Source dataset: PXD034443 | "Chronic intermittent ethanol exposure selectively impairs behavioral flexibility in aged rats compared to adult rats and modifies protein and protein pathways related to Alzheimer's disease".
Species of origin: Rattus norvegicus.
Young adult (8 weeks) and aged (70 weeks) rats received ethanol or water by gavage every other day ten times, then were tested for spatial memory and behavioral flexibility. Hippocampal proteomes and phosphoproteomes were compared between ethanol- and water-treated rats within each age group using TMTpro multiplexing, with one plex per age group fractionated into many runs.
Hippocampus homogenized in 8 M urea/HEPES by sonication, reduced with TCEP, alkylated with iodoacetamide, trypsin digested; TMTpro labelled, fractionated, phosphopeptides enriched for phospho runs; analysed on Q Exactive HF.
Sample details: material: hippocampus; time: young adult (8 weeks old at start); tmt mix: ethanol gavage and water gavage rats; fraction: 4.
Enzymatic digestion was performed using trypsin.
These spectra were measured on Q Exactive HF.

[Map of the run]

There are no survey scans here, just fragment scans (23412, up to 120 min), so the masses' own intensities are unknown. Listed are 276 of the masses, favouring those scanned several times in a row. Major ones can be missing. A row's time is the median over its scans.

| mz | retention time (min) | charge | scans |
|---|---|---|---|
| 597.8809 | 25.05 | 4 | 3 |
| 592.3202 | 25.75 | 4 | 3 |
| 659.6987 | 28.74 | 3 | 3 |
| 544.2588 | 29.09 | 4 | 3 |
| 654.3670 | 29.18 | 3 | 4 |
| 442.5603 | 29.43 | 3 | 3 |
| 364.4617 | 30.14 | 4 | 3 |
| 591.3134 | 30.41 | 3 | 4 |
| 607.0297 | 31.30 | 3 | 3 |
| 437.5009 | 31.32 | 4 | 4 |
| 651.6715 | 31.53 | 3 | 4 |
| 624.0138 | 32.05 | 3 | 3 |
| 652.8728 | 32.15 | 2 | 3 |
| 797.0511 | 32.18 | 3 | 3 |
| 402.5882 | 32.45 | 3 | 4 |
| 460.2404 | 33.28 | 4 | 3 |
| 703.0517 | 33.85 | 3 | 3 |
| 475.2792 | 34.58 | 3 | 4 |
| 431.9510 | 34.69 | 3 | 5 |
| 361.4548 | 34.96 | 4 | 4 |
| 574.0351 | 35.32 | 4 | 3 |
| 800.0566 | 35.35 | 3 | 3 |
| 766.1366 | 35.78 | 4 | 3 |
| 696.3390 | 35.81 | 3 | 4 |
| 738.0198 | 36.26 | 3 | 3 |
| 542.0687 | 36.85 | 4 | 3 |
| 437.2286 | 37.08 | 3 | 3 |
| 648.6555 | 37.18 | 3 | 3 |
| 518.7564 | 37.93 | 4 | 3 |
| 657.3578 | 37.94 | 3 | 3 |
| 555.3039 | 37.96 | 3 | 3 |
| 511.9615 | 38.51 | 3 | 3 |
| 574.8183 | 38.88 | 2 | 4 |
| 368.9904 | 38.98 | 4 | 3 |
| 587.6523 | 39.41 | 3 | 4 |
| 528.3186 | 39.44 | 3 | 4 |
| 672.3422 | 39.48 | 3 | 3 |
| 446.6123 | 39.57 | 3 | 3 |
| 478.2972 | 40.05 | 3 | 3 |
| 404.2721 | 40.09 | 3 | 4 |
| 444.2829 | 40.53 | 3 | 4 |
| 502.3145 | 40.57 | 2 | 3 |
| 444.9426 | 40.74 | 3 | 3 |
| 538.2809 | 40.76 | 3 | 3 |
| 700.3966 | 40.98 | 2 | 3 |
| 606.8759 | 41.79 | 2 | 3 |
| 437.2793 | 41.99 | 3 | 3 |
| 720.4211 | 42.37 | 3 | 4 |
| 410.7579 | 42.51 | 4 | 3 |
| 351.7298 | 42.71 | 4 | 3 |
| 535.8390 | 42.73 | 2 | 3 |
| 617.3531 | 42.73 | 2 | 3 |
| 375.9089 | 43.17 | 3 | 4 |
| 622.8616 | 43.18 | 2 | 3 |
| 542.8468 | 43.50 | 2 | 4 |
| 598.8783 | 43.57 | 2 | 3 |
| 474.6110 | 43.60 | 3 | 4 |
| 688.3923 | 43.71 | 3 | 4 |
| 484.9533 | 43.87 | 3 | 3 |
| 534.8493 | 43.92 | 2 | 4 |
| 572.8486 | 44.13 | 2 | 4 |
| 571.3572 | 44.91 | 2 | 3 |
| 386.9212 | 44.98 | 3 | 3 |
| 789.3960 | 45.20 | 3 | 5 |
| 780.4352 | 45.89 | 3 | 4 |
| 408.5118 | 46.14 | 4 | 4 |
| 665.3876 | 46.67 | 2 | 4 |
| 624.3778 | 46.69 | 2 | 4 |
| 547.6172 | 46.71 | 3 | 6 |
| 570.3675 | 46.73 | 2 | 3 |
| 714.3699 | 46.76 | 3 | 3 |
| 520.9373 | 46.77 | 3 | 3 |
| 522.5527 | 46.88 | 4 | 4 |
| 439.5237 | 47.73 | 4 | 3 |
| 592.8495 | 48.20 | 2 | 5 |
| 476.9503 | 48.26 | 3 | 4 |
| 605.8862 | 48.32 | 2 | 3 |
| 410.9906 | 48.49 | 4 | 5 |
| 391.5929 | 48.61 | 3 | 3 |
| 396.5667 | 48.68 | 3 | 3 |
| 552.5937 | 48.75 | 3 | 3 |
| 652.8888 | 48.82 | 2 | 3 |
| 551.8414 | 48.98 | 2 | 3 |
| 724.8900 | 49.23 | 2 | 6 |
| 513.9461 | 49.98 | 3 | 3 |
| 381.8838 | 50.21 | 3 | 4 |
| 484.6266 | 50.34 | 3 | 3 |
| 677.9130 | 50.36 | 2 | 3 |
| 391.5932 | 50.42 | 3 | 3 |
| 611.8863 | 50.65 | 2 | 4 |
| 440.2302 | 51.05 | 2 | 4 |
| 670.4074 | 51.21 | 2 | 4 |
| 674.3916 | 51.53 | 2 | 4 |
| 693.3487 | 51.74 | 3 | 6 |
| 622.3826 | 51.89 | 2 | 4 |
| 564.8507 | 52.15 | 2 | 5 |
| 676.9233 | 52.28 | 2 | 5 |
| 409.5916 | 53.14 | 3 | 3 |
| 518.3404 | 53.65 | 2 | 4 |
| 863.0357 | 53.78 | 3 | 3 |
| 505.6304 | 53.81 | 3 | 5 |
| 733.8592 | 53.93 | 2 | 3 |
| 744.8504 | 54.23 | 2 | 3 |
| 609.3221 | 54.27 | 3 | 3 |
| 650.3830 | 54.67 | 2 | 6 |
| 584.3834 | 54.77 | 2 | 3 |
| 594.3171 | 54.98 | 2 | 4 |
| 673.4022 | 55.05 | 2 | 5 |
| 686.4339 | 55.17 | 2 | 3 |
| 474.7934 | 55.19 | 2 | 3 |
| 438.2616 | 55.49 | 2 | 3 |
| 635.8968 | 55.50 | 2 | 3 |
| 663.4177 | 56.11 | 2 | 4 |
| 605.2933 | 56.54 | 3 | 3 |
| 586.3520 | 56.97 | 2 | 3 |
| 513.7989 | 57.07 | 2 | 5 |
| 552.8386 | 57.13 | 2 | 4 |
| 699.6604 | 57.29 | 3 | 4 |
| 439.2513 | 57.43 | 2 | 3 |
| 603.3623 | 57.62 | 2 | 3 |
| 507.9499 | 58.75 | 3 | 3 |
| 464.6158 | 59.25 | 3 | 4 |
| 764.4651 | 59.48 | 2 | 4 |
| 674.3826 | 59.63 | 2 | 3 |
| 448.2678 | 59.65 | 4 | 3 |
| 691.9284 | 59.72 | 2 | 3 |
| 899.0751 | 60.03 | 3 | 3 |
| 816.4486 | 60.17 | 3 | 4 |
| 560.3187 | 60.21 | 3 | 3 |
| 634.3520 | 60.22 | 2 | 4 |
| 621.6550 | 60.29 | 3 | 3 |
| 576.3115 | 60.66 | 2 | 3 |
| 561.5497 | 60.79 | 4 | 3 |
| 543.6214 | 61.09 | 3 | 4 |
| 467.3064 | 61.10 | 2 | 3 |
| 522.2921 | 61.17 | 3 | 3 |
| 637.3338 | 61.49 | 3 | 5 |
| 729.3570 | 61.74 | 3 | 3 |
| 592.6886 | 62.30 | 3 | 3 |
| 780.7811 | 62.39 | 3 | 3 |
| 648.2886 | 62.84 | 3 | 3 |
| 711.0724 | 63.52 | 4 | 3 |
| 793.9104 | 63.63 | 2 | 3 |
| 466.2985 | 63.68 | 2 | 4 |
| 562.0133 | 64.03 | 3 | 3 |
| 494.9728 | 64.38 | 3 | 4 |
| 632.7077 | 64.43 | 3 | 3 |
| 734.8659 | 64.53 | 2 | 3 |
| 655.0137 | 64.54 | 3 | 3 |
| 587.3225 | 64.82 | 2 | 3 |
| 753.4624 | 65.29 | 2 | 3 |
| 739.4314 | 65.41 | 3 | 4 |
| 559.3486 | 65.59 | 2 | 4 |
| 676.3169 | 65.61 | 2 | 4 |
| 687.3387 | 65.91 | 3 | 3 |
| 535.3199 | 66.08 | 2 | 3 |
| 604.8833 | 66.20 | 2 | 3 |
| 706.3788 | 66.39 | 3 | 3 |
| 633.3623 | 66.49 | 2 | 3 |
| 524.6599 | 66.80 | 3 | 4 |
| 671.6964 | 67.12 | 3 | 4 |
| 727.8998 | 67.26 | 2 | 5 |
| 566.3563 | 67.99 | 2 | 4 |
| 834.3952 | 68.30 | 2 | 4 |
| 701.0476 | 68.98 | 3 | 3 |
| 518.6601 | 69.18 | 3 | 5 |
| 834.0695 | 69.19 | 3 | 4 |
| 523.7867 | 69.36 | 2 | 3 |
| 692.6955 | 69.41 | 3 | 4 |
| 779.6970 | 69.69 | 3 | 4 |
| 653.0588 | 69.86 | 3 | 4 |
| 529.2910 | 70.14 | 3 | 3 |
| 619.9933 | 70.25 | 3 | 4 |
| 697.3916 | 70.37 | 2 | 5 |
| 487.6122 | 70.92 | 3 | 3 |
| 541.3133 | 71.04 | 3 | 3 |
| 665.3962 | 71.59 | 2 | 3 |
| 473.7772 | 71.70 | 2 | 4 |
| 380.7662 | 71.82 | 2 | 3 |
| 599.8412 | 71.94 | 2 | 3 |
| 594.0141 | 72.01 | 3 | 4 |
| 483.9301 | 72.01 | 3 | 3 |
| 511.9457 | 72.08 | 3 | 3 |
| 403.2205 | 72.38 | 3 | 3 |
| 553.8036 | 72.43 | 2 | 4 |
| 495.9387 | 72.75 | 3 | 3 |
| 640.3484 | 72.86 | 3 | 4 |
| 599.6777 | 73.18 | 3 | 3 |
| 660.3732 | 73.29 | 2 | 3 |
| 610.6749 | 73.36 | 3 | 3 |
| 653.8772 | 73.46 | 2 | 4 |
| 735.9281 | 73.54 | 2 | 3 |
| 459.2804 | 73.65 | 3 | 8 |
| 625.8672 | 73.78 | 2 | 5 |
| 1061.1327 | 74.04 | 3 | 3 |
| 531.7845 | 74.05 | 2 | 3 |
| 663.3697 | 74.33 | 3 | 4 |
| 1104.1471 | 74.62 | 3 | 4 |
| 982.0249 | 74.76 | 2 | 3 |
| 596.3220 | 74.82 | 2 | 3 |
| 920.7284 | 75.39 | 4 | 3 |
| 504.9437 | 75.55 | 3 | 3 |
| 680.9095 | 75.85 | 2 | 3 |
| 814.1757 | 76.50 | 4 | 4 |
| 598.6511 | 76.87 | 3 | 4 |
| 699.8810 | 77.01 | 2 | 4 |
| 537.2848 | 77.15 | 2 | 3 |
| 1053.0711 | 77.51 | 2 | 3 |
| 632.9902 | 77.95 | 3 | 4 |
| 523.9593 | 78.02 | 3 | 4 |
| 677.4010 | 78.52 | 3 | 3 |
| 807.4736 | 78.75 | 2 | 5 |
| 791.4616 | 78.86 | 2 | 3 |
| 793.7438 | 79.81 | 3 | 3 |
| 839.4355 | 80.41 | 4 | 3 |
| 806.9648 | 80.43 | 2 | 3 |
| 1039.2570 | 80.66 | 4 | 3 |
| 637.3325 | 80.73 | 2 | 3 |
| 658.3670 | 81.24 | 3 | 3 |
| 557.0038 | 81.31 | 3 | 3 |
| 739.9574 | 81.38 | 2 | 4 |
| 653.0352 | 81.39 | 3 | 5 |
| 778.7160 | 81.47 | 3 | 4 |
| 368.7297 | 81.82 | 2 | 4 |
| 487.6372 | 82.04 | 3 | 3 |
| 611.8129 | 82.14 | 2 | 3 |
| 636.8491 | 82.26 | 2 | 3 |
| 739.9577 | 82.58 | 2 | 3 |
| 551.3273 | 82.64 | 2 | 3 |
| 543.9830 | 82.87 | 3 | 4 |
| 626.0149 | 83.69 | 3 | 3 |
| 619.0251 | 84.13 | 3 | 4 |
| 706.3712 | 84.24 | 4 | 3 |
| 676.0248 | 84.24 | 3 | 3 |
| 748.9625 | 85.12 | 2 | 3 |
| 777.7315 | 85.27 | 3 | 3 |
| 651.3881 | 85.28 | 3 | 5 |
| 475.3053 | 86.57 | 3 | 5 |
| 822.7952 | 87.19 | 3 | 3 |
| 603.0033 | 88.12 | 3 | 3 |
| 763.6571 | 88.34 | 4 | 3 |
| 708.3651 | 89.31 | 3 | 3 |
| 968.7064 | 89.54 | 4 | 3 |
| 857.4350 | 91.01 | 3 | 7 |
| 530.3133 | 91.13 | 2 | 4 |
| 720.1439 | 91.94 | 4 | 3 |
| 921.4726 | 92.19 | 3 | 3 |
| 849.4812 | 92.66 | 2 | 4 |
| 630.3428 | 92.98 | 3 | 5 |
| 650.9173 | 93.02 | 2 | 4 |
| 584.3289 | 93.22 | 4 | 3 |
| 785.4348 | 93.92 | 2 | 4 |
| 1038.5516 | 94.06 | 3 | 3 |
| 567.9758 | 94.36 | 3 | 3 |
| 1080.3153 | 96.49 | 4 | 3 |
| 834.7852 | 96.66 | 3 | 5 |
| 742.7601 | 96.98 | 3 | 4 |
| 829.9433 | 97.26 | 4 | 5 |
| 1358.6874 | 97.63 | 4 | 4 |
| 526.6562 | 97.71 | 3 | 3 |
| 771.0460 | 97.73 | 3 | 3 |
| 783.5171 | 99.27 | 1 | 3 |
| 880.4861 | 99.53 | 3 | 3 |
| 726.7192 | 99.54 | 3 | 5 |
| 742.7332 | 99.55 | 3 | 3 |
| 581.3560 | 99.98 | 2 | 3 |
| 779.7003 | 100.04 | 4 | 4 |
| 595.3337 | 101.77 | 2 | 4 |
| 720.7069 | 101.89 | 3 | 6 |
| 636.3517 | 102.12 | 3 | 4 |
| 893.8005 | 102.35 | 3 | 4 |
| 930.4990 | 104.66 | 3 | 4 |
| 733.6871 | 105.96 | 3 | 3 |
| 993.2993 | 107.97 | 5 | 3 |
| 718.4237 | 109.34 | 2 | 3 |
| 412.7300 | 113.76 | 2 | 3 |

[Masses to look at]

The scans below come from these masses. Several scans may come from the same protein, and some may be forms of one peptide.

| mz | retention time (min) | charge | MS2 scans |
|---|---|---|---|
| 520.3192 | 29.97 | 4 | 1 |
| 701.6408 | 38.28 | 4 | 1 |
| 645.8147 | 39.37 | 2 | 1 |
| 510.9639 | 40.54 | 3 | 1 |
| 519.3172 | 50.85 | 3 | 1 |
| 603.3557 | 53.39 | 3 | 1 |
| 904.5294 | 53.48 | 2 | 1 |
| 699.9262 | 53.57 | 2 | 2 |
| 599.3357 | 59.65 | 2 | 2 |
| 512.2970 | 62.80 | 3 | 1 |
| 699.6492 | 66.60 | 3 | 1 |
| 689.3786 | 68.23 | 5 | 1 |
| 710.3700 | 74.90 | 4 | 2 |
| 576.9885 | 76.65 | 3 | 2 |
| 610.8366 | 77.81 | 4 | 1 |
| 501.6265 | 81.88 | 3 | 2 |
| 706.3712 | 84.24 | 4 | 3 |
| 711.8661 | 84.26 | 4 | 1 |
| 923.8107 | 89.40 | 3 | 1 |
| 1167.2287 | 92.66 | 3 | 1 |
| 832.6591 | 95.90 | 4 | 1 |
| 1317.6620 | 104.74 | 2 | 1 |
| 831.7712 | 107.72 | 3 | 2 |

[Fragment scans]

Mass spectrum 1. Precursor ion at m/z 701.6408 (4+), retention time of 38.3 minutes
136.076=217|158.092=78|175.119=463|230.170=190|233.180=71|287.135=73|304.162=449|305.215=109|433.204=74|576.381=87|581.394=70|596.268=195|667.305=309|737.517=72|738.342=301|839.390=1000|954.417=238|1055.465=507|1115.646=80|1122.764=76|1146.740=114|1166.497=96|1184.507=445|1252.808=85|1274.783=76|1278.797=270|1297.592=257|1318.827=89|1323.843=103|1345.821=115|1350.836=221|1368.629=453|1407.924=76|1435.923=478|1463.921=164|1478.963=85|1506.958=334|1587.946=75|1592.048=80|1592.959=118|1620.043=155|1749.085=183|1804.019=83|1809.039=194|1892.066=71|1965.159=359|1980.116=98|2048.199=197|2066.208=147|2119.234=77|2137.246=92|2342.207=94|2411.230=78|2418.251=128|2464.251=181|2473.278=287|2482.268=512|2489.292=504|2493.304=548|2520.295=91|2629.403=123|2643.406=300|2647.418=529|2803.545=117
Peak labels: {"y1 +R": 175.119, "y2 +E": 304.162, "y3 +E": 433.204, "y4 +Y": 596.268, "y5 +A": 667.305, "y6 +A": 738.342, "y7 +T": 839.390, "y8 +D": 954.417, "y9 +T": 1055.465, "y10 +E": 1184.507, "y11 +I": 1297.592, "y12 +A": 1368.629, "b1 +[TMTpro]-K[TMTpro]": 737.517, "b4 +K[TMTpro]HE": 1435.923, "b5 +A": 1506.958, "b6 +I": 1620.043, "b7 +E": 1749.085, "b9 +TD": 1965.159, "b10 +T": 2066.208, "b11 +A": 2137.246, "y1-NH3": 158.092, "y2-NH3": 287.135, "y10-H2O": 1166.497, "b10-H2O": 2048.199, "b11-H2O": 2119.234, "a4": 1407.924, "a5": 1478.963, "a6": 1592.048, "p": 2803.545, "immonium Y": 136.076, "cleaved tag": 305.215}
Best hit: [TMTpro]-K[TMTpro]K[TMTpro]HEAIETDTAAYEER
Match confidence: high, 99%

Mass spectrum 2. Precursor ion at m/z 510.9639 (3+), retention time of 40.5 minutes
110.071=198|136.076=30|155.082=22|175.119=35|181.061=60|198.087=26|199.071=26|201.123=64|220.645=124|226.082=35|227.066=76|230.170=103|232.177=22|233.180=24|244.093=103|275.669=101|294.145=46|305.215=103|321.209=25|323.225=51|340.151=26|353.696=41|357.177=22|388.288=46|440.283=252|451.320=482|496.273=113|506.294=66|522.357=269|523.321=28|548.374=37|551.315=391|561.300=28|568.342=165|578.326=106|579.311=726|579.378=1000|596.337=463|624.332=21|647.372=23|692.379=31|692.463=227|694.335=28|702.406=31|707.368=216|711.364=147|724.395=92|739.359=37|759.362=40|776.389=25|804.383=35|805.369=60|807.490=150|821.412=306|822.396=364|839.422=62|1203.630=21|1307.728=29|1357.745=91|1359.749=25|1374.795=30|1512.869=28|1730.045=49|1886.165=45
Peak labels: {"y1 +K[TMTpro]": 451.320, "y2 +A": 522.357, "y3 +G": 579.378, "y4 +L": 692.463, "y5 +D": 807.490, "b2 +[TMTpro]-QY": 596.337, "b3 +Q": 724.395, "b4 +D": 839.422, "b2-H2O": 578.326, "b2-NH3": 579.311, "b3-NH3": 707.368, "b4-H2O": 821.412, "b4-NH3": 822.396, "a2": 568.342, "internal-QD": 244.093, "internal-QDL": 357.177, "immonium Y": 136.076, "cleaved tag": 305.215}
Best hit: [TMTpro]-QYQDLGAK[TMTpro]
Match confidence: high, 99%

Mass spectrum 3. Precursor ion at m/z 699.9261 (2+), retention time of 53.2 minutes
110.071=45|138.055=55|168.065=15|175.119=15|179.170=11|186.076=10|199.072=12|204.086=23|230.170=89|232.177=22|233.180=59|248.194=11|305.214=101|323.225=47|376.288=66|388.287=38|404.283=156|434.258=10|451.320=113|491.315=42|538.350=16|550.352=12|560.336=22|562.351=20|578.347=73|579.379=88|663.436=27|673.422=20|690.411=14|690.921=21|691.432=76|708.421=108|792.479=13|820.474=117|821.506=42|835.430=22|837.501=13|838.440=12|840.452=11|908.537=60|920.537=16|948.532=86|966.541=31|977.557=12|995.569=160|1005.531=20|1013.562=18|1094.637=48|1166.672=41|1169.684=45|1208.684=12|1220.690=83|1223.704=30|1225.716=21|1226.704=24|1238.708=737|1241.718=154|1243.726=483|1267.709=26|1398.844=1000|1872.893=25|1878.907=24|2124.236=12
Peak labels: -
Best hit: no peptide assigned

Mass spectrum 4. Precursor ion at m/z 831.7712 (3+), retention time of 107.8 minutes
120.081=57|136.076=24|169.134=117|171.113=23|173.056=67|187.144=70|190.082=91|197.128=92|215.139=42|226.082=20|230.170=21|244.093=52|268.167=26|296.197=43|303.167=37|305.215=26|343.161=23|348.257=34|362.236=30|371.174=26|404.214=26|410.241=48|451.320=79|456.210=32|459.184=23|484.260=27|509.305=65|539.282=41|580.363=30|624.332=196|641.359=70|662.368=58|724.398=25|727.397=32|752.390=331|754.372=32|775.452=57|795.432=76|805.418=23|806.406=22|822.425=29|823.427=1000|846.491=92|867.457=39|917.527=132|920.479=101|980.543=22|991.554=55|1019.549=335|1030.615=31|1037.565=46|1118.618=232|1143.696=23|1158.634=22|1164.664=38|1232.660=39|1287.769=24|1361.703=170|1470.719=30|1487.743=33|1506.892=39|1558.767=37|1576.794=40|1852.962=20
Peak labels: {"y2 +GN": 190.082, "y3 +L": 303.167, "y4 +T": 404.214, "b1 +[TMTpro]-G": 362.236, "b2 +F": 509.305, "b3 +D": 624.332, "b4 +Q": 752.390, "b5 +A": 823.427, "b6 +P": 920.479, "b7 +V": 1019.549, "b8 +V": 1118.618, "b9 +N": 1232.660, "b10 +E": 1361.703, "b13 +SGA": 1576.794, "y2-NH3": 173.056, "y19-NH3": 1852.962, "b5-H2O": 805.418, "b5-NH3": 806.406, "b12-H2O": 1487.743, "a4": 724.398, "a5": 795.432, "a7": 991.554, "internal-PV-CO": 169.134, "internal-LG": 171.113, "internal-TL-CO": 187.144, "internal-PV": 197.128, "internal-TL": 215.139, "internal-DQ": 244.093, "internal-APV": 268.167, "internal-PVV": 296.197, "internal-VNE": 343.161, "internal-PVVN": 410.241, "internal-PVVNE": 539.282, "immonium F": 120.081, "cleaved tag": 305.215}
Best hit: [TMTpro]-GFDQAPVVNESGAILGMVTLGN
Match confidence: high, 99%

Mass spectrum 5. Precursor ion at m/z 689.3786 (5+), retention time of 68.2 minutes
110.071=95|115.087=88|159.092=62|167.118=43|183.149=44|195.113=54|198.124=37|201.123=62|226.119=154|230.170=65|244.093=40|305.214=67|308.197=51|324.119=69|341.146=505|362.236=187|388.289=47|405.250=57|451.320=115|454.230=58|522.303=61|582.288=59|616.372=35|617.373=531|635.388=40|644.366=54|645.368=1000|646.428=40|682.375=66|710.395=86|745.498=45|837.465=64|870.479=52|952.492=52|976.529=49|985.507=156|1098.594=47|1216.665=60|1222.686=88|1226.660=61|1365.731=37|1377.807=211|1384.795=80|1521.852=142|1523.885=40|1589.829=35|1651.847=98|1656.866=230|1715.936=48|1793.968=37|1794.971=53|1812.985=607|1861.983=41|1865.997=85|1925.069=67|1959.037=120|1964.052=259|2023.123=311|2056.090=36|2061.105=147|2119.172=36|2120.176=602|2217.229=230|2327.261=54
Peak labels: {"y1 +K[TMTpro]": 451.320, "y4 +EQE": 837.465, "y5 +D": 952.492, "y6 +K[TMTpro]": 1384.795, "y7 +H": 1521.852, "y9 +GH": 1715.936, "y10 +P": 1812.985, "y12 +PL": 2023.123, "y13 +P": 2120.176, "y14 +P": 2217.229, "b1 +[TMTpro]-G": 362.236, "b3 +PW": 645.368, "b5 +PQ": 870.479, "b6 +D": 985.507, "b7 +L": 1098.594, "b8 +Q": 1226.660, "y10-H2O": 1794.971, "y15-H2O": 2327.261, "a3": 617.373, "internal-PP-CO": 167.118, "internal-PP": 195.113, "internal-PQ-CO": 198.124, "internal-PQ": 226.119, "internal-QD": 244.093, "internal-PPL": 308.197, "internal-PQD": 341.146, "internal-PPPL": 405.250, "internal-PQDL": 454.230, "internal-PQDLQ": 582.288, "internal-PGHHK[TMTpro]D": 976.529, "immonium H": 110.071, "immonium W": 159.092, "cleaved tag": 305.214}
Best hit: [TMTpro]-GPWPQDLQPPPLPGHHK[TMTpro]DEQEK[TMTpro]
Match confidence: high, 99%

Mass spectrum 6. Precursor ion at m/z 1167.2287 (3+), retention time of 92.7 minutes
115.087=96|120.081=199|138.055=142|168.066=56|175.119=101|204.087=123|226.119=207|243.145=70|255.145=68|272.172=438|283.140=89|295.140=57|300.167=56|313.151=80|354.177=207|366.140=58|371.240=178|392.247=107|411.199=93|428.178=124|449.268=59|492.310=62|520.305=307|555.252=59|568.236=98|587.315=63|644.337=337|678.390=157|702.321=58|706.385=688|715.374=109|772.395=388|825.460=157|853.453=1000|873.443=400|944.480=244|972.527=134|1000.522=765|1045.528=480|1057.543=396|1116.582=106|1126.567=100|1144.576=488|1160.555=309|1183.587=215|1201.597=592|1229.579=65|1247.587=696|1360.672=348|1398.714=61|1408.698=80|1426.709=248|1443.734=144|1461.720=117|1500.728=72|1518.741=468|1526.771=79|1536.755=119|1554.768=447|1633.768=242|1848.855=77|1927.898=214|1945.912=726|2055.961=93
Peak labels: {"y1 +R": 175.119, "y2 +P": 272.172, "y3 +V": 371.240, "y5 +SE": 587.315, "y6 +G": 644.337, "y7 +A": 715.374, "y8 +G": 772.395, "y9 +T": 873.443, "y10 +A": 944.480, "y11 +T": 1045.528, "y12 +D": 1160.555, "y13 +S": 1247.587, "y14 +L": 1360.672, "y15 +T": 1461.720, "y16 +G": 1518.741, "y17 +D": 1633.768, "y19 +SQ": 1848.855, "y20 +P": 1945.912, "b1 +[TMTpro]-S": 392.247, "b2 +G": 449.268, "b3 +A": 520.305, "b4 +W": 706.385, "b5 +F": 853.453, "b6 +F": 1000.522, "b7 +G": 1057.543, "b8 +S": 1144.576, "b9 +G": 1201.597, "b11 +PQ": 1426.709, "b12 +Q": 1554.768, "y2-NH3": 255.145, "y13-H2O": 1229.579, "y16-H2O": 1500.728, "y20-H2O": 1927.898, "y21-H2O": 2055.961, "b8-H2O": 1126.567, "b9-H2O": 1183.587, "b11-H2O": 1408.698, "b12-H2O": 1536.755, "a3": 492.310, "a4": 678.390, "a5": 825.460, "a6": 972.527, "a8": 1116.582, "a11": 1398.714, "a12": 1526.771, "internal-PQ": 226.119, "internal-GPQ": 283.140, "internal-QPS-H2O": 295.140, "internal-QPS": 313.151, "internal-PQQ": 354.177, "internal-GPQQ": 411.199, "internal-PSQD": 428.178, "immonium F": 120.081}
Best hit: [TMTpro]-SGAWFFGSGPQQPSQDGTLSDTATGAGSEVPR
Match confidence: high, 99%

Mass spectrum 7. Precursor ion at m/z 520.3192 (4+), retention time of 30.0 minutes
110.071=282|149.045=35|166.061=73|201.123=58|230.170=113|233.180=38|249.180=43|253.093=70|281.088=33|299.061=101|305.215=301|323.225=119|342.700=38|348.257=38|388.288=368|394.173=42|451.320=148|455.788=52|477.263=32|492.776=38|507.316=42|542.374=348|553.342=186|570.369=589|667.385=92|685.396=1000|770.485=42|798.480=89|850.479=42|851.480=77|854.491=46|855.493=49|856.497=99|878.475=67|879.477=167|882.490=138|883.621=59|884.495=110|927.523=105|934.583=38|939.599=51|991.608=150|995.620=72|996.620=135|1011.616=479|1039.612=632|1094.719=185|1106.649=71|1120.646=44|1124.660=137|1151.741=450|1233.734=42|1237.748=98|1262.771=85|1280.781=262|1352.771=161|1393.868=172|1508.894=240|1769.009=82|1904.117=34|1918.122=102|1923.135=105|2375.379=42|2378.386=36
Peak labels: {"y1 +K[TMTpro]": 451.320, "y2 +K[TMTpro]": 883.621, "y4 +PN": 1094.719, "y5 +G": 1151.741, "y6 +E": 1280.781, "y7 +L": 1393.868, "y8 +D": 1508.894, "b2 +K[TMTpro]H": 570.369, "b3 +D": 685.396, "b4 +L": 798.480, "b5 +E": 927.523, "b6²⁺ +G": 492.776, "y6-H2O": 1262.771, "b2-NH3": 553.342, "b3-H2O": 667.385, "a2": 542.374, "a4": 770.485, "internal-HD": 253.093, "immonium H": 110.071, "cleaved tag": 305.215}
Best hit: K[TMTpro]HDLEGPNK[TMTpro]K[TMTpro]
Match confidence: fairly high, 90%
Close rivals: [TMTpro]-KHDLEGPNK[TMTpro]K[TMTpro] (very low, 10%)

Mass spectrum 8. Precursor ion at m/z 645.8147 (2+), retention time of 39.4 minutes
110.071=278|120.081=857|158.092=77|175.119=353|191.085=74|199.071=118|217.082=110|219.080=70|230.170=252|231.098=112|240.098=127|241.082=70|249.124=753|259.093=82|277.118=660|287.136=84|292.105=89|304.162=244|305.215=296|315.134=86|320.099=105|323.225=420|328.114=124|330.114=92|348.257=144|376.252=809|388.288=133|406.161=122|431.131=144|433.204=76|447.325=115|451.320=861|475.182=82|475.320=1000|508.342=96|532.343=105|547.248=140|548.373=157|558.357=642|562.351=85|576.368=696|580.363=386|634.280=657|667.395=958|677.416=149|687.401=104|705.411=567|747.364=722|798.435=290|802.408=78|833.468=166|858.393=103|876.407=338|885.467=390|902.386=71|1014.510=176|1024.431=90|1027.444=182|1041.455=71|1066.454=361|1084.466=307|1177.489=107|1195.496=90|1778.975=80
Peak labels: {"y1 +K[TMTpro]": 451.320, "y2 +E": 580.363, "y3 +S": 667.395, "y4 +M": 798.435, "y5 +S": 885.467, "y6 +E": 1014.510, "b2 +FE": 277.118, "b3 +E": 406.161, "y2-H2O": 562.351, "b4-H2O": 475.182, "a2": 249.124, "immonium F": 120.081, "cleaved tag": 305.215}
Best hit: FEESMSEK[TMTpro]
Match confidence: high, 99%

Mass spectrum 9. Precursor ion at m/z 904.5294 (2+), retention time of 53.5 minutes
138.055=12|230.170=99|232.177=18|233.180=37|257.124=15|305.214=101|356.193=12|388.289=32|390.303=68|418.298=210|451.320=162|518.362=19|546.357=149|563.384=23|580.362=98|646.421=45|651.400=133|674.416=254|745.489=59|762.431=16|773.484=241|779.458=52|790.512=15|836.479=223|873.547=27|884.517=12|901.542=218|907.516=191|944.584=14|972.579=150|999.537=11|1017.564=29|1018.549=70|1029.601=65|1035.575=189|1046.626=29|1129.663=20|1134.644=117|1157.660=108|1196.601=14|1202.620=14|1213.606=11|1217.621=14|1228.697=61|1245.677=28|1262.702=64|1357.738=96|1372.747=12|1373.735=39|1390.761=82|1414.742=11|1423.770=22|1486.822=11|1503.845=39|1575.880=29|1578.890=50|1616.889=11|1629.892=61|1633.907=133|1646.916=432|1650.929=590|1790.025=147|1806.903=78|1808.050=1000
Peak labels: {"y1 +K[TMTpro]": 451.320, "y2 +E": 580.362, "y3 +A": 651.400, "y4 +Q": 779.458, "y5 +G": 836.479, "y6 +A": 907.516, "y7 +Q": 1035.575, "y8 +V": 1134.644, "y9 +Q": 1262.702, "y10 +Q": 1390.761, "b1 +[TMTpro]-L": 418.298, "b2 +Q": 546.357, "b3 +Q": 674.416, "b4 +V": 773.484, "b5 +Q": 901.542, "b6 +A": 972.579, "b7 +G": 1029.601, "b8 +Q": 1157.660, "b9 +A": 1228.697, "b10 +E": 1357.738, "y4-NH3": 762.431, "y7-H2O": 1017.564, "y7-NH3": 1018.549, "y9-NH3": 1245.677, "y10-H2O": 1372.747, "y10-NH3": 1373.735, "b5-NH3": 884.517, "a1": 390.303, "a2": 518.362, "a3": 646.421, "a4": 745.489, "a5": 873.547, "a6": 944.584, "a8": 1129.663, "p": 1808.050, "internal-QQ": 257.124, "internal-QQV": 356.193, "cleaved tag": 305.214}
Best hit: [TMTpro]-LQQVQAGQAEK[TMTpro]
Match confidence: high, 99%

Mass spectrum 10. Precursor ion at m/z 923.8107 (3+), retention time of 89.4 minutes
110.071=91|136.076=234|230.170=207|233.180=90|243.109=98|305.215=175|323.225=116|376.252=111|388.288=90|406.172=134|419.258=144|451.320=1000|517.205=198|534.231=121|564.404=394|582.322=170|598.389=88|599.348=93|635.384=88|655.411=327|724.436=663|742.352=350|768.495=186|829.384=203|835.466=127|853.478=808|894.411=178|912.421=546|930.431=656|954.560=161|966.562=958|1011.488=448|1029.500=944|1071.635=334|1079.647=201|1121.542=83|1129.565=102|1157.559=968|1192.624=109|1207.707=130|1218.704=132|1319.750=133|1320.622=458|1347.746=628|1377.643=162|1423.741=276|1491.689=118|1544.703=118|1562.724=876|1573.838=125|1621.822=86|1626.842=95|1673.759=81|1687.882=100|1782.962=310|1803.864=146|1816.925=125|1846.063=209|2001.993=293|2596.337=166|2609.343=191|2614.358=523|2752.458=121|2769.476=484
Peak labels: {"y1 +K[TMTpro]": 451.320, "y2 +L": 564.404, "y3 +C[Carbamidomethyl]": 724.436, "y4 +E": 853.478, "y5 +I": 966.562, "y6 +I": 1079.647, "y7 +Q": 1207.707, "b1 +[TMTpro]-N": 419.258, "b2 +Y": 582.322, "b3 +C[Carbamidomethyl]": 742.352, "b4 +S": 829.384, "b5 +T": 930.431, "b6 +V": 1029.500, "b7 +Q": 1157.559, "b8 +Y": 1320.622, "b9 +G": 1377.643, "b10 +N": 1491.689, "b11 +A": 1562.724, "b13 +QI": 1803.864, "y4-H2O": 835.466, "b5-H2O": 912.421, "b6-H2O": 1011.488, "b11-H2O": 1544.703, "b12-NH3": 1673.759, "a7": 1129.565, "internal-GNA": 243.109, "internal-YGNA": 406.172, "immonium Y": 136.076, "cleaved tag": 305.215}
Best hit: [TMTpro]-NYC[Carbamidomethyl]STVQYGNAQIIEC[Carbamidomethyl]LK[TMTpro]
Match confidence: high, 99%

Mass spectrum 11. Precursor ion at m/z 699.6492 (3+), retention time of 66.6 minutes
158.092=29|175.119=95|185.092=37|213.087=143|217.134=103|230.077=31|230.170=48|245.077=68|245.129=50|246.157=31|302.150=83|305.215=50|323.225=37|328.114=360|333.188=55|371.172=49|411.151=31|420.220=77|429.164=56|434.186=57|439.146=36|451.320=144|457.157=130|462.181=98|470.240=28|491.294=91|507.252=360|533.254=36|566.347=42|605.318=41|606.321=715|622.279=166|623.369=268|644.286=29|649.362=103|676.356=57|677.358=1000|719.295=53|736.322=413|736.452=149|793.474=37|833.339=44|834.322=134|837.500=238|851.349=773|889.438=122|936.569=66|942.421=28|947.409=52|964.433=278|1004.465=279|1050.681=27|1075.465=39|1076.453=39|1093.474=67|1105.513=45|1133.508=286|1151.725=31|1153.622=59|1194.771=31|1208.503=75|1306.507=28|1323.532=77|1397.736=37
Peak labels: {"y1 +R": 175.119, "y2 +A": 246.157, "y3 +S": 333.188, "y4 +S": 420.220, "y5 +S": 507.252, "y6 +D": 622.279, "y7 +N": 736.322, "y8 +D": 851.349, "y9 +L": 964.433, "y10 +E": 1093.474, "y11 +D": 1208.503, "y12 +D": 1323.532, "b1 +[TMTpro]-W": 491.294, "b2 +D": 606.321, "b3 +A": 677.358, "b5 +PD": 889.438, "b6 +D": 1004.465, "b7 +E": 1133.508, "y1-NH3": 158.092, "y7-NH3": 719.295, "y8-H2O": 833.339, "y8-NH3": 834.322, "y9-NH3": 947.409, "y10-H2O": 1075.465, "y10-NH3": 1076.453, "y12-NH3": 1306.507, "a3": 649.362, "a7": 1105.513, "internal-PD-CO": 185.092, "internal-PD": 213.087, "internal-DN": 230.077, "internal-DE": 245.077, "internal-PDD": 328.114, "internal-PDDE": 457.157, "cleaved tag": 305.215}
Best hit: [TMTpro]-WDAPDDELDNDSSSAR
Match confidence: high, 99%

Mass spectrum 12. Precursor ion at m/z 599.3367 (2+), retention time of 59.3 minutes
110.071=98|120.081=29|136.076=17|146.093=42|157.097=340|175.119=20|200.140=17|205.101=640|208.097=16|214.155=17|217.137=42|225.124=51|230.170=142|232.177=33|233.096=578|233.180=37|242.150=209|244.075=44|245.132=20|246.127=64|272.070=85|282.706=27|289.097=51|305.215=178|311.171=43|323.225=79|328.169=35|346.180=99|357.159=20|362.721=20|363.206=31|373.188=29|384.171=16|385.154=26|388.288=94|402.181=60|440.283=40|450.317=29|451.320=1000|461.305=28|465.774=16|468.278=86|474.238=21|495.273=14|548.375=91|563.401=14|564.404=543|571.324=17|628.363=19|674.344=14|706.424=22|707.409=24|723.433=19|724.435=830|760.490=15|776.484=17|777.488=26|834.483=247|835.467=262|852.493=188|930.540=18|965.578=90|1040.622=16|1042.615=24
Peak labels: {"y1 +K[TMTpro]": 451.320, "y2 +L": 564.404, "y3 +C[Carbamidomethyl]": 724.435, "y4 +Q": 852.493, "y5 +L": 965.578, "b2 +TM": 233.096, "b3 +L": 346.180, "b4 +Q": 474.238, "y3-H2O": 706.424, "y3-NH3": 707.409, "y4-H2O": 834.483, "y4-NH3": 835.467, "b3-H2O": 328.169, "a2": 205.101, "internal-LQ-CO": 214.155, "internal-ML-CO": 217.137, "internal-LQ": 242.150, "internal-ML": 245.132, "internal-QC[Carbamidomethyl]": 289.097, "internal-MLQ": 373.188, "internal-LQC[Carbamidomethyl]": 402.181, "cleaved tag": 305.215}
Best hit: TMLQC[Carbamidomethyl]LK[TMTpro]
Match confidence: high, 98%

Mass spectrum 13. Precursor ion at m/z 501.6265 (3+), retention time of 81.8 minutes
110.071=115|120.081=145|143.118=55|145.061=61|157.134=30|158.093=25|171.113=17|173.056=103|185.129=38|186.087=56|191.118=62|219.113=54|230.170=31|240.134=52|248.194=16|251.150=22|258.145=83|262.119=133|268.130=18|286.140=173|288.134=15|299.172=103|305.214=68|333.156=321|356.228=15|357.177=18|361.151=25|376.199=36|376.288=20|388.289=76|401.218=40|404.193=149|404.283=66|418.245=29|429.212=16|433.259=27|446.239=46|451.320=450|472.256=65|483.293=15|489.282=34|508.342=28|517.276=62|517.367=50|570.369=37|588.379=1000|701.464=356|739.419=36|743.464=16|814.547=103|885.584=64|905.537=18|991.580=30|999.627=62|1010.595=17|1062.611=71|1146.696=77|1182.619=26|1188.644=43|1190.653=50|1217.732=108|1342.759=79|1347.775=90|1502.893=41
Peak labels: {"y1 +K[TMTpro]": 451.320, "y2 +H": 588.379, "y3 +I": 701.464, "y4 +L": 814.547, "y5 +A": 885.584, "y6 +N": 999.627, "y7 +F": 1146.696, "y8 +A": 1217.732, "b2 +DG": 173.056, "b3 +L": 286.140, "b4 +A": 357.177, "y2-H2O": 570.369, "b3-H2O": 268.130, "a2": 145.061, "a3": 258.145, "internal-GL-CO": 143.118, "internal-LA-CO": 157.134, "internal-NA-CO": 158.093, "internal-GL": 171.113, "internal-LA": 185.129, "internal-NA": 186.087, "internal-AF-CO": 191.118, "internal-AF": 219.113, "internal-IH": 251.150, "internal-FN": 262.119, "internal-NAL": 299.172, "internal-AFN": 333.156, "internal-AFNA": 404.193, "internal-LAFN": 446.239, "immonium H": 110.071, "immonium F": 120.081, "cleaved tag": 305.214}
Best hit: DGLAFNALIHK[TMTpro]
Match confidence: high, 99%

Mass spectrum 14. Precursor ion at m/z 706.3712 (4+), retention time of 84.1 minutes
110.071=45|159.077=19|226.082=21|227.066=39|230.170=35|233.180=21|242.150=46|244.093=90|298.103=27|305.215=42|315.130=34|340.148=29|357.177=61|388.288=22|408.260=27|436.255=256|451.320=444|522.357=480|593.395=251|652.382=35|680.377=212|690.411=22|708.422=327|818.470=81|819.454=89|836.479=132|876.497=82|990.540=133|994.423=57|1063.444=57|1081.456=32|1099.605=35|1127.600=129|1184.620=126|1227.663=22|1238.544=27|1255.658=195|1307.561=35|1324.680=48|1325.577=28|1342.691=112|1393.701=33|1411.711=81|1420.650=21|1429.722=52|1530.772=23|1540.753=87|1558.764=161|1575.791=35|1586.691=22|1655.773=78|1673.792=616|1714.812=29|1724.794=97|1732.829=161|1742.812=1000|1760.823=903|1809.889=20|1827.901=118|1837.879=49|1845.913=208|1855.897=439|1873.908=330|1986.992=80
Peak labels: {"y1 +K[TMTpro]": 451.320, "y2 +A": 522.357, "y3 +A": 593.395, "y4 +D": 708.422, "y5 +Q": 836.479, "b1 +[TMTpro]-M": 436.255, "b3 +PF": 680.377, "b5 +PV": 876.497, "b6 +N": 990.540, "b7 +H": 1127.600, "b8 +G": 1184.620, "b9 +A": 1255.658, "b10 +S": 1342.691, "b11 +S": 1429.722, "b12 +E": 1558.764, "b13 +D": 1673.792, "b14 +S": 1760.823, "b15 +L": 1873.908, "b16 +L": 1986.992, "y4-H2O": 690.411, "y5-H2O": 818.470, "y5-NH3": 819.454, "b10-H2O": 1324.680, "b11-H2O": 1411.711, "b12-H2O": 1540.753, "b13-H2O": 1655.773, "b14-H2O": 1742.812, "b15-H2O": 1855.897, "a1": 408.260, "a3": 652.382, "a7": 1099.605, "a9": 1227.663, "a12": 1530.772, "a14": 1732.829, "a15": 1845.913, "internal-AS": 159.077, "internal-LQ": 242.150, "internal-QD": 244.093, "internal-QDA": 315.130, "internal-LQD": 357.177, "immonium H": 110.071, "cleaved tag": 305.215}
Best hit: [TMTpro]-MPFPVNHGASSEDSLLQDAAK[TMTpro]
Match confidence: high, 99%

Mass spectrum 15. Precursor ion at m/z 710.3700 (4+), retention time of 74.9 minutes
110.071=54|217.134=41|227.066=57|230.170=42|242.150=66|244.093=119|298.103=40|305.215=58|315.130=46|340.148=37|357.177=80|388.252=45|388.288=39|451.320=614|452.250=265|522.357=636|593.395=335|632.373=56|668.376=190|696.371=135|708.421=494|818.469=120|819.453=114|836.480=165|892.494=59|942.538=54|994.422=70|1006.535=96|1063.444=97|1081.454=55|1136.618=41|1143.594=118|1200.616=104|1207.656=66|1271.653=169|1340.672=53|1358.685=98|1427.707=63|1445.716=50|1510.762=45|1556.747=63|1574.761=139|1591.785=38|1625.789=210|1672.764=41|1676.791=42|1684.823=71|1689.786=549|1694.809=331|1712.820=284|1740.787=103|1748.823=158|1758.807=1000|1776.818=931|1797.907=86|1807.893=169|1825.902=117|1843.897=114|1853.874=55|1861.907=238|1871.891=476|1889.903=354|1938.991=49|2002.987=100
Relative to scan 14, this peptide measures about 16.00 Da heavier. Recurring here: scan 14's y1, y2, y3, y4 and y5. Shifted by that mass: that scan's b1 to 452.250, b3 to 696.371, b5 to 892.494, b6 to 1006.535, b7 to 1143.594.
Peak labels: {"y1 +K[TMTpro]": 451.320, "y2 +A": 522.357, "y3 +A": 593.395, "y4 +D": 708.421, "y5 +Q": 836.480, "b1 +[TMTpro]-M[Oxidation]": 452.250, "b3 +PF": 696.371, "b5 +PV": 892.494, "b6 +N": 1006.535, "b7 +H": 1143.594, "b8 +G": 1200.616, "b9 +A": 1271.653, "b10 +S": 1358.685, "b11 +S": 1445.716, "b12 +E": 1574.761, "b13 +D": 1689.786, "b14 +S": 1776.818, "b15 +L": 1889.903, "b16 +L": 2002.987, "y5-H2O": 818.469, "y5-NH3": 819.453, "b3-CH4SO": 632.373, "b6-CH4SO": 942.538, "b8-CH4SO": 1136.618, "b9-CH4SO": 1207.656, "b10-H2O": 1340.672, "b11-H2O": 1427.707, "b12-CH4SO": 1510.762, "b12-H2O": 1556.747, "b13-CH4SO": 1625.789, "b13-NH3": 1672.764, "b14-CH4SO": 1712.820, "b14-H2O": 1758.807, "b15-CH4SO": 1825.902, "b15-H2O": 1871.891, "b16-CH4SO": 1938.991, "a3": 668.376, "a14": 1748.823, "a15": 1861.907, "internal-LQ": 242.150, "internal-QD": 244.093, "internal-QDA": 315.130, "internal-LQD": 357.177, "immonium H": 110.071, "cleaved tag": 305.215}
Best hit: [TMTpro]-M[Oxidation]PFPVNHGASSEDSLLQDAAK[TMTpro]
Match confidence: high, 99%

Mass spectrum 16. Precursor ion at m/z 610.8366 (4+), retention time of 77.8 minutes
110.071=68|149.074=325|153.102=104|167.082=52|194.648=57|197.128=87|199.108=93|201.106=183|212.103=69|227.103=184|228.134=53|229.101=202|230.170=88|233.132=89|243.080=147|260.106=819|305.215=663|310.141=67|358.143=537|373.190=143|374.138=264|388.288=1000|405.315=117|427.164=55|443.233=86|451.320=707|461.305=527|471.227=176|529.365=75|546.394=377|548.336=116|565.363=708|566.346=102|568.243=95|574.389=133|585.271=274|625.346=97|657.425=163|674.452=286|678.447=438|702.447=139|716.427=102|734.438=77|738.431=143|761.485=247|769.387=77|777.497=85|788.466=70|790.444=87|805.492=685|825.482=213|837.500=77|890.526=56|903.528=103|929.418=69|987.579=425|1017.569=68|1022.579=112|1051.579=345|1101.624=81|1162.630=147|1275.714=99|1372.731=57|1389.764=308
Peak labels: {"y1 +K[TMTpro]": 451.320, "y2 +N": 565.363, "y3 +L": 678.447, "y4 +M[Oxidation]": 825.482, "y6 +PE": 1051.579, "b2 +MQ": 260.106, "b3 +L": 373.190, "b4 +K[TMTpro]": 805.492, "b7 +PME": 1162.630, "b8 +I": 1275.714, "b9 +N": 1389.764, "y2-NH3": 548.336, "y4-CH4SO": 761.485, "y5-CH4SO": 890.526, "y6-CH4SO": 987.579, "y7-CH4SO": 1101.624, "b2-NH3": 243.080, "b4-NH3": 788.466, "b9-NH3": 1372.731, "a4": 777.497, "internal-PME": 358.143, "internal-PEM[Oxidation]": 374.138, "internal-PMEI": 471.227, "internal-PMEIN": 585.271, "internal-QLK[TMTpro]": 674.452, "internal-K[TMTpro]PME": 790.444, "cleaved tag": 305.215}
Best hit: MQLK[TMTpro]PMEINPEM[Oxidation]LNK[TMTpro]
Match confidence: fairly high, 95%

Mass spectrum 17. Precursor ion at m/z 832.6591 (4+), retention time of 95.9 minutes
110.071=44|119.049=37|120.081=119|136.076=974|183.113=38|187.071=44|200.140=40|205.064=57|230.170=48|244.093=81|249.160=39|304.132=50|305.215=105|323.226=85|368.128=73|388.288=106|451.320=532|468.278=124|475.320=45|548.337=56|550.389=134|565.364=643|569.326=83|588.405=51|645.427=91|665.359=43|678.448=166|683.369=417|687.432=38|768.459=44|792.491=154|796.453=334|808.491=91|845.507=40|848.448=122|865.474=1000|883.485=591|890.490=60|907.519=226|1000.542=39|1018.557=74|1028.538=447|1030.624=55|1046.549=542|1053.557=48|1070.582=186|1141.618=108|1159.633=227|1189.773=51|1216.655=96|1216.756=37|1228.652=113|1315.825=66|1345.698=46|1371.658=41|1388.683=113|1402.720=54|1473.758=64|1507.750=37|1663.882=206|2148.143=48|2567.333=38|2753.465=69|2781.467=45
Peak labels: {"y1 +K[TMTpro]": 451.320, "y2 +N": 565.364, "y3 +L": 678.448, "y4 +N": 792.491, "y5 +D": 907.519, "y6 +Y": 1070.582, "y7 +A": 1141.618, "y8 +S": 1228.652, "y9 +C[Carbamidomethyl]": 1388.683, "b1 +[TMTpro]-Y": 468.278, "b2 +T": 569.326, "b3 +N": 683.369, "b4 +L": 796.453, "b5 +S": 883.485, "b6 +Y": 1046.549, "b7 +I": 1159.633, "b8 +G": 1216.655, "b9 +E": 1345.698, "b10 +G": 1402.720, "b11 +A": 1473.758, "y2-NH3": 548.337, "y5-NH3": 890.490, "y6-NH3": 1053.557, "y9-NH3": 1371.658, "b3-H2O": 665.359, "b5-H2O": 865.474, "b6-H2O": 1028.538, "a4": 768.459, "a6": 1018.557, "internal-GE": 187.071, "internal-GM[Oxidation]": 205.064, "internal-GEG": 244.093, "internal-GM[Oxidation]V": 304.132, "internal-YGM[Oxidation]": 368.128, "immonium Y": 136.076, "cleaved tag": 305.215}
Best hit: [TMTpro]-YTNLSYIGEGAYGM[Oxidation]VC[Carbamidomethyl]SAYDNLNK[TMTpro]
Match confidence: high, 99%

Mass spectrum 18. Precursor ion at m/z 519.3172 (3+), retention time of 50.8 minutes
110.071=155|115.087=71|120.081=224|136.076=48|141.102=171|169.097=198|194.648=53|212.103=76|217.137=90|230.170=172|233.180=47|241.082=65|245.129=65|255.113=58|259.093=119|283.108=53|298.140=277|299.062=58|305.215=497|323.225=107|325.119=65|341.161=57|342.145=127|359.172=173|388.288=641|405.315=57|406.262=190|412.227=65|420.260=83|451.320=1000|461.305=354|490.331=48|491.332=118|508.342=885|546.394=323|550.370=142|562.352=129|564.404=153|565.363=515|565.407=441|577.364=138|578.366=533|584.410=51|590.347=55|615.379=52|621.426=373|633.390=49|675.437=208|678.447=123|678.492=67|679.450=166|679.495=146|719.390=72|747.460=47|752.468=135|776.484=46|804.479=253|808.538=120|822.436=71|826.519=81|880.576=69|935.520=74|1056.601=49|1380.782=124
Peak labels: {"y1 +K[TMTpro]": 451.320, "y2 +G": 508.342, "y3 +L": 621.426, "y4 +M": 752.468, "b2 +LK[TMTpro]": 546.394, "b3 +E": 675.437, "b4 +E": 804.479, "b5 +M": 935.520, "y2-H2O": 490.331, "a4": 776.484, "internal-K[TMTpro]EEM": 822.436, "cleaved tag": 305.215}
Best hit: LK[TMTpro]EEMLGK[TMTpro]
Match confidence: high, 99%

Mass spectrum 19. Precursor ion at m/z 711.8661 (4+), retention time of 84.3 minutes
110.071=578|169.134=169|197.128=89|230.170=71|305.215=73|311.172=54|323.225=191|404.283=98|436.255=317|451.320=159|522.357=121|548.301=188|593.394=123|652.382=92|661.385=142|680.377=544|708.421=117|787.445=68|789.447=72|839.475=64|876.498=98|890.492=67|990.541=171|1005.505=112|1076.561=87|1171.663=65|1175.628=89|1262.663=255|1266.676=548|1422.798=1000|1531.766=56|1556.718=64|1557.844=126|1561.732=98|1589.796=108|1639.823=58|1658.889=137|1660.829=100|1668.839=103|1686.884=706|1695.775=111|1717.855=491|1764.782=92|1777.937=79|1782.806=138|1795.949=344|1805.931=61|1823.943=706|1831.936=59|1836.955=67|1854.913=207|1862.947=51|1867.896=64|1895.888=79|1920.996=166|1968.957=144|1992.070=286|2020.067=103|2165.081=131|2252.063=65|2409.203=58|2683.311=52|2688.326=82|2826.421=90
Compared with scan 14, this peptide measures about 21.98 Da heavier. Recurring here: scan 14's b1, b3, b5, b6, y1, y2, y3 and y4. Shifted by that mass: scan 14's b13 to 1695.775, b14 to 1782.806, b15 to 1895.888.
Peak labels: {"y1 +K[TMTpro]": 451.320, "y2 +A": 522.357, "y3 +A": 593.394, "y4 +D": 708.421, "y12": 1589.796, "y13 +A": 1660.829, "y14 +G": 1717.855, "y15 +H": 1854.913, "y16 +N": 1968.957, "y18 +PV": 2165.081, "y20 +PF": 2409.203, "b1 +[TMTpro]-M": 436.255, "b3 +PF": 680.377, "b5 +PV": 876.498, "b6 +N": 990.541, "b13": 1695.775, "b14 +S": 1782.806, "b15 +L": 1895.888, "b18 +LQD": 2252.063, "b14-H2O": 1764.782, "a3": 652.382, "a15": 1867.896, "internal-PVN": 311.172, "immonium H": 110.071, "cleaved tag": 305.215}
Best hit: [TMTpro]-MPFPVNHGASSEDSLLQDAAK[TMTpro] with a sodium ion in place of a proton (+21.982 Da) (unlocalised)
Match confidence: fairly high, 90%

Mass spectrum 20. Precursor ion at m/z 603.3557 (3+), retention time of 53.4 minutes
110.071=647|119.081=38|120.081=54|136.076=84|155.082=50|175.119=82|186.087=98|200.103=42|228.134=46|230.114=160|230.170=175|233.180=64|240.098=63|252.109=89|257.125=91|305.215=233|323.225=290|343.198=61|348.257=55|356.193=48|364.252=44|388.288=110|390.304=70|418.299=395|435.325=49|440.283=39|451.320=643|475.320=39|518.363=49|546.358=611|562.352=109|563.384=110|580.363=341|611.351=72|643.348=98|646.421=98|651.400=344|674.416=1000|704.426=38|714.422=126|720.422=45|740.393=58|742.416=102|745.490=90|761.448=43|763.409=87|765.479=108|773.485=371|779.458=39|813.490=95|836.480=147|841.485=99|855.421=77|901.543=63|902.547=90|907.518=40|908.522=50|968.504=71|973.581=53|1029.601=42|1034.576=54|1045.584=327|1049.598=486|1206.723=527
Same neutral mass as scan 9, in a different charge state and at about the same time. The peaks in common include that scan's b5, b7, y1, y2, y3, y4, y5 and y6.
Peak labels: {"y1 +K[TMTpro]": 451.320, "y2 +E": 580.363, "y3 +A": 651.400, "y4 +Q": 779.458, "y5 +G": 836.480, "y6 +A": 907.518, "b1 +[TMTpro]-L": 418.299, "b2 +Q": 546.358, "b3 +Q": 674.416, "b4 +V": 773.485, "b5 +Q": 901.543, "b7 +AG": 1029.601, "y2-H2O": 562.352, "y4-H2O": 761.448, "a1": 390.304, "a2": 518.363, "a3": 646.421, "a4": 745.490, "internal-GQ": 186.087, "internal-QA": 200.103, "internal-QV": 228.134, "internal-QQ": 257.125, "internal-QQV": 356.193, "cleaved tag": 305.215}
Best hit: [TMTpro]-LQQVQAGQAEK[TMTpro]
Match confidence: high, 99%

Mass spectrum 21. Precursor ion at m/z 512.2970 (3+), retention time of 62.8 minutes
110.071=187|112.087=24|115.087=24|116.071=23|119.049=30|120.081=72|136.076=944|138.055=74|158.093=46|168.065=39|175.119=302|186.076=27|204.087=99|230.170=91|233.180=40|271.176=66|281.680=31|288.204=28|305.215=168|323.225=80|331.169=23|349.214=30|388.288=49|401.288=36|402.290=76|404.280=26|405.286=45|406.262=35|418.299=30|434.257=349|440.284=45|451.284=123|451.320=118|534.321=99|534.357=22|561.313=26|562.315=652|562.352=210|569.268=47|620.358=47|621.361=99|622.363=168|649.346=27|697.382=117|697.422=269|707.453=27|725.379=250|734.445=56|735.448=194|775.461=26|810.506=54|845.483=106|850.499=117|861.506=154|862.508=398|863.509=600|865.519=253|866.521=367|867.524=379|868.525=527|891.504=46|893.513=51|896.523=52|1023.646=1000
Peak labels: {"y1 +K[TMTpro]": 451.320, "y2 +T[Dehydrated]": 534.357, "y3 +Y": 697.422, "y3²⁺": 349.214, "y4 +L": 810.506, "b1 +[TMTpro]-E": 434.257, "b2 +Q": 562.315, "b3 +Y": 725.379, "a1": 406.262, "a2": 534.321, "a3": 697.382, "immonium Y": 136.076, "cleaved tag": 305.215}
Best hit: [TMTpro]-EQYLYT[Dehydrated]K[TMTpro]
Match confidence: fairly high, 85%

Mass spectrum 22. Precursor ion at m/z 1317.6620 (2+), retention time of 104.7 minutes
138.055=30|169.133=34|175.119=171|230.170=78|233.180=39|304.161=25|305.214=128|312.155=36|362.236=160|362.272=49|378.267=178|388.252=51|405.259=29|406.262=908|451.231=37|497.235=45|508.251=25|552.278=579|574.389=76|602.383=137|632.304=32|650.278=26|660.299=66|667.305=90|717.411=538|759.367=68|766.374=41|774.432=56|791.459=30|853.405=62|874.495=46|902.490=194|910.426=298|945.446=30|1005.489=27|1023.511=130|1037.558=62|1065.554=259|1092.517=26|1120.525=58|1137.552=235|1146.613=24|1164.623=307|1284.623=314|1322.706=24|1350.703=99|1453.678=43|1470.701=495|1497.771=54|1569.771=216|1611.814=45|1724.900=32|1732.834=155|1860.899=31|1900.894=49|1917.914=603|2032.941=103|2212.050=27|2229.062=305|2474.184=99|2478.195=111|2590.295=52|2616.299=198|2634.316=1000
Peak labels: {"y1 +R": 175.119, "y2 +E": 304.161, "y3 +F": 451.231, "y4 +T": 552.278, "y5 +D": 667.305, "y6 +V": 766.374, "y7 +S": 853.405, "y8 +G": 910.426, "y9 +I": 1023.511, "y10 +N": 1137.552, "y11 +F": 1284.623, "y12 +W": 1470.701, "y13 +V": 1569.771, "y14 +Y": 1732.834, "y15 +Q": 1860.899, "y16 +G": 1917.914, "y17 +D": 2032.941, "y19 +PV": 2229.062, "b1 +[TMTpro]-T": 406.262, "b3 +PV": 602.383, "b4 +D": 717.411, "b5 +G": 774.432, "b6 +Q": 902.490, "b7 +Y": 1065.554, "b8 +V": 1164.623, "b9 +W": 1350.703, "b10 +F": 1497.771, "b11 +N": 1611.814, "b12 +I": 1724.900, "y5-NH3": 650.278, "y10-NH3": 1120.525, "y12-NH3": 1453.678, "y16-NH3": 1900.894, "y19-NH3": 2212.050, "b8-H2O": 1146.613, "a1": 378.267, "a3": 574.389, "a6": 874.495, "a7": 1037.558, "a9": 1322.706, "p": 2634.316, "internal-PVD": 312.155, "internal-PVDGQ": 497.235, "internal-PVDGQY": 660.299, "cleaved tag": 305.214}
Best hit: [TMTpro]-TPVDGQYVWFNIGSVDTFER
Match confidence: high, 99%

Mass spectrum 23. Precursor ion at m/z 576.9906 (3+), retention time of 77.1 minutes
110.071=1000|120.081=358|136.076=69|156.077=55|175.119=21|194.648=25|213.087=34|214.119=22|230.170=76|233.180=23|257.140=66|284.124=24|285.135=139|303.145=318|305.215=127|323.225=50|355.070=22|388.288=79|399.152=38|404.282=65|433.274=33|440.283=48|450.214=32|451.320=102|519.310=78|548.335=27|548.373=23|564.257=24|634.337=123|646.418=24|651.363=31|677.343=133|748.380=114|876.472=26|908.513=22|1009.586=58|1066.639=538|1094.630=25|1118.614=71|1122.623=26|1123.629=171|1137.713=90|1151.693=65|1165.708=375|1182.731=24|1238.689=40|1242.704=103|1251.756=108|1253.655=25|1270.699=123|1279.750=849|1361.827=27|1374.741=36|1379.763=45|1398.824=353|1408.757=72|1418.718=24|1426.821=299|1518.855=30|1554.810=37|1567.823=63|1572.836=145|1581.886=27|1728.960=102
Peak labels: {"y2 +HF": 303.145, "y3 +F": 450.214, "y4 +N": 564.257, "b1 +[TMTpro]-V": 404.282, "b2 +D": 519.310, "b3 +D": 634.337, "b4 +K[TMTpro]": 1066.639, "b5 +V": 1165.708, "b6 +N": 1279.750, "b7 +F": 1426.821, "y2-H2O": 285.135, "a5": 1137.713, "a6": 1251.756, "a7": 1398.824, "p": 1728.960, "internal-VN": 214.119, "internal-DK[TMTpro]": 548.335, "internal-K[TMTpro]VN": 646.418, "immonium H": 110.071, "immonium F": 120.081, "cleaved tag": 305.215}
Best hit: [TMTpro]-VDDK[TMTpro]VNFHF
Match confidence: high, 99%

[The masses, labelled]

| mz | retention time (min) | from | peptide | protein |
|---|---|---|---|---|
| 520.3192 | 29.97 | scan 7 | K[TMTpro]HDLEGPNK[TMTpro]K[TMTpro] (site uncertain) | Spectrin beta chain (A6HCB4) |
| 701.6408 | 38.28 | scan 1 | [TMTpro]-K[TMTpro]K[TMTpro]HEAIETDTAAYEER | Spectrin beta chain (A6HCB4) |
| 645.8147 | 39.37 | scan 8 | FEESMSEK[TMTpro] | Glg1 |
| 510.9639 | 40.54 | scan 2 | [TMTpro]-QYQDLGAK[TMTpro] | Afg3l2 |
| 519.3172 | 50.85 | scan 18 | LK[TMTpro]EEMLGK[TMTpro] | Ttc1 |
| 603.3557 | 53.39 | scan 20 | [TMTpro]-LQQVQAGQAEK[TMTpro] | Farsa |
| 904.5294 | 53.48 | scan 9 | [TMTpro]-LQQVQAGQAEK[TMTpro] | Farsa |
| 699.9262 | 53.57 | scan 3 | unknown | - |
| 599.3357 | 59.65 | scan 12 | TMLQC[Carbamidomethyl]LK[TMTpro] | Glg1 |
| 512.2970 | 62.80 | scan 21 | [TMTpro]-EQYLYT[Dehydrated]K[TMTpro] | Afg3l2 |
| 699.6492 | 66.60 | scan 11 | [TMTpro]-WDAPDDELDNDSSSAR | Spectrin beta chain (A6HCB4) |
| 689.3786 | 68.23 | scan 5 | [TMTpro]-GPWPQDLQPPPLPGHHK[TMTpro]DEQEK[TMTpro] | Spectrin beta chain (A6HCB4) |
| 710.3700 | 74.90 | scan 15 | [TMTpro]-M[Oxidation]PFPVNHGASSEDSLLQDAAK[TMTpro] | Uchl1 |
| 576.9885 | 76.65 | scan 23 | [TMTpro]-VDDK[TMTpro]VNFHF | Uchl1 |
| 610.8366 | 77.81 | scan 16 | MQLK[TMTpro]PMEINPEM[Oxidation]LNK[TMTpro] | Uchl1 |
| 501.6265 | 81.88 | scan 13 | DGLAFNALIHK[TMTpro] | Spectrin beta chain (A6HCB4) |
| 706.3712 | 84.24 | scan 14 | [TMTpro]-MPFPVNHGASSEDSLLQDAAK[TMTpro] | Uchl1 |
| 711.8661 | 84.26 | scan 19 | [TMTpro]-MPFPVNHGASSEDSLLQDAAK[TMTpro] with a sodium ion in place of a proton (+21.982 Da) (unlocalised) | Uchl1 |
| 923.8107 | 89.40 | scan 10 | [TMTpro]-NYC[Carbamidomethyl]STVQYGNAQIIEC[Carbamidomethyl]LK[TMTpro] | Glg1 |
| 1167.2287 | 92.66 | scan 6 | [TMTpro]-SGAWFFGSGPQQPSQDGTLSDTATGAGSEVPR | Rims1 |
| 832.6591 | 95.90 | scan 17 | [TMTpro]-YTNLSYIGEGAYGM[Oxidation]VC[Carbamidomethyl]SAYDNLNK[TMTpro] | Mapk1 |
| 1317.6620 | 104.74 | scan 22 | [TMTpro]-TPVDGQYVWFNIGSVDTFER | Afg3l2 |
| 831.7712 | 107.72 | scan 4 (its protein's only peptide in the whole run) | [TMTpro]-GFDQAPVVNESGAILGMVTLGN | Cbs (rests on one peptide) |

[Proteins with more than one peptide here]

- Scans 1, 5, 7, 11 and 13: 5 peptides of Spectrin beta chain (LOC314251, A6HCB4). These scans cover residues 23-38, 204-214, 462-477, 2138-2159 and 2207-2216 of its 2347 residues.
- Scans 2, 21 and 22: 3 peptides of AFG3 like matrix AAA peptidase subunit 2 (Afg3l2, F1LN92). These scans cover residues 204-223, 331-338 and 611-617 of its 802 residues.
- Scans 8, 10 and 12: 3 peptides of Golgi apparatus protein 1 (Glg1, Q62638). These scans cover residues 335-342, 824-841 and 891-897 of its 1171 residues.
- Scans 14, 15, 16, 19 and 23: 3 peptides of Ubiquitin carboxyl-terminal hydrolase isozyme L1 (Uchl1, Q00981). These scans cover residues 1-15, 154-162 and 179-199 of its 223 residues.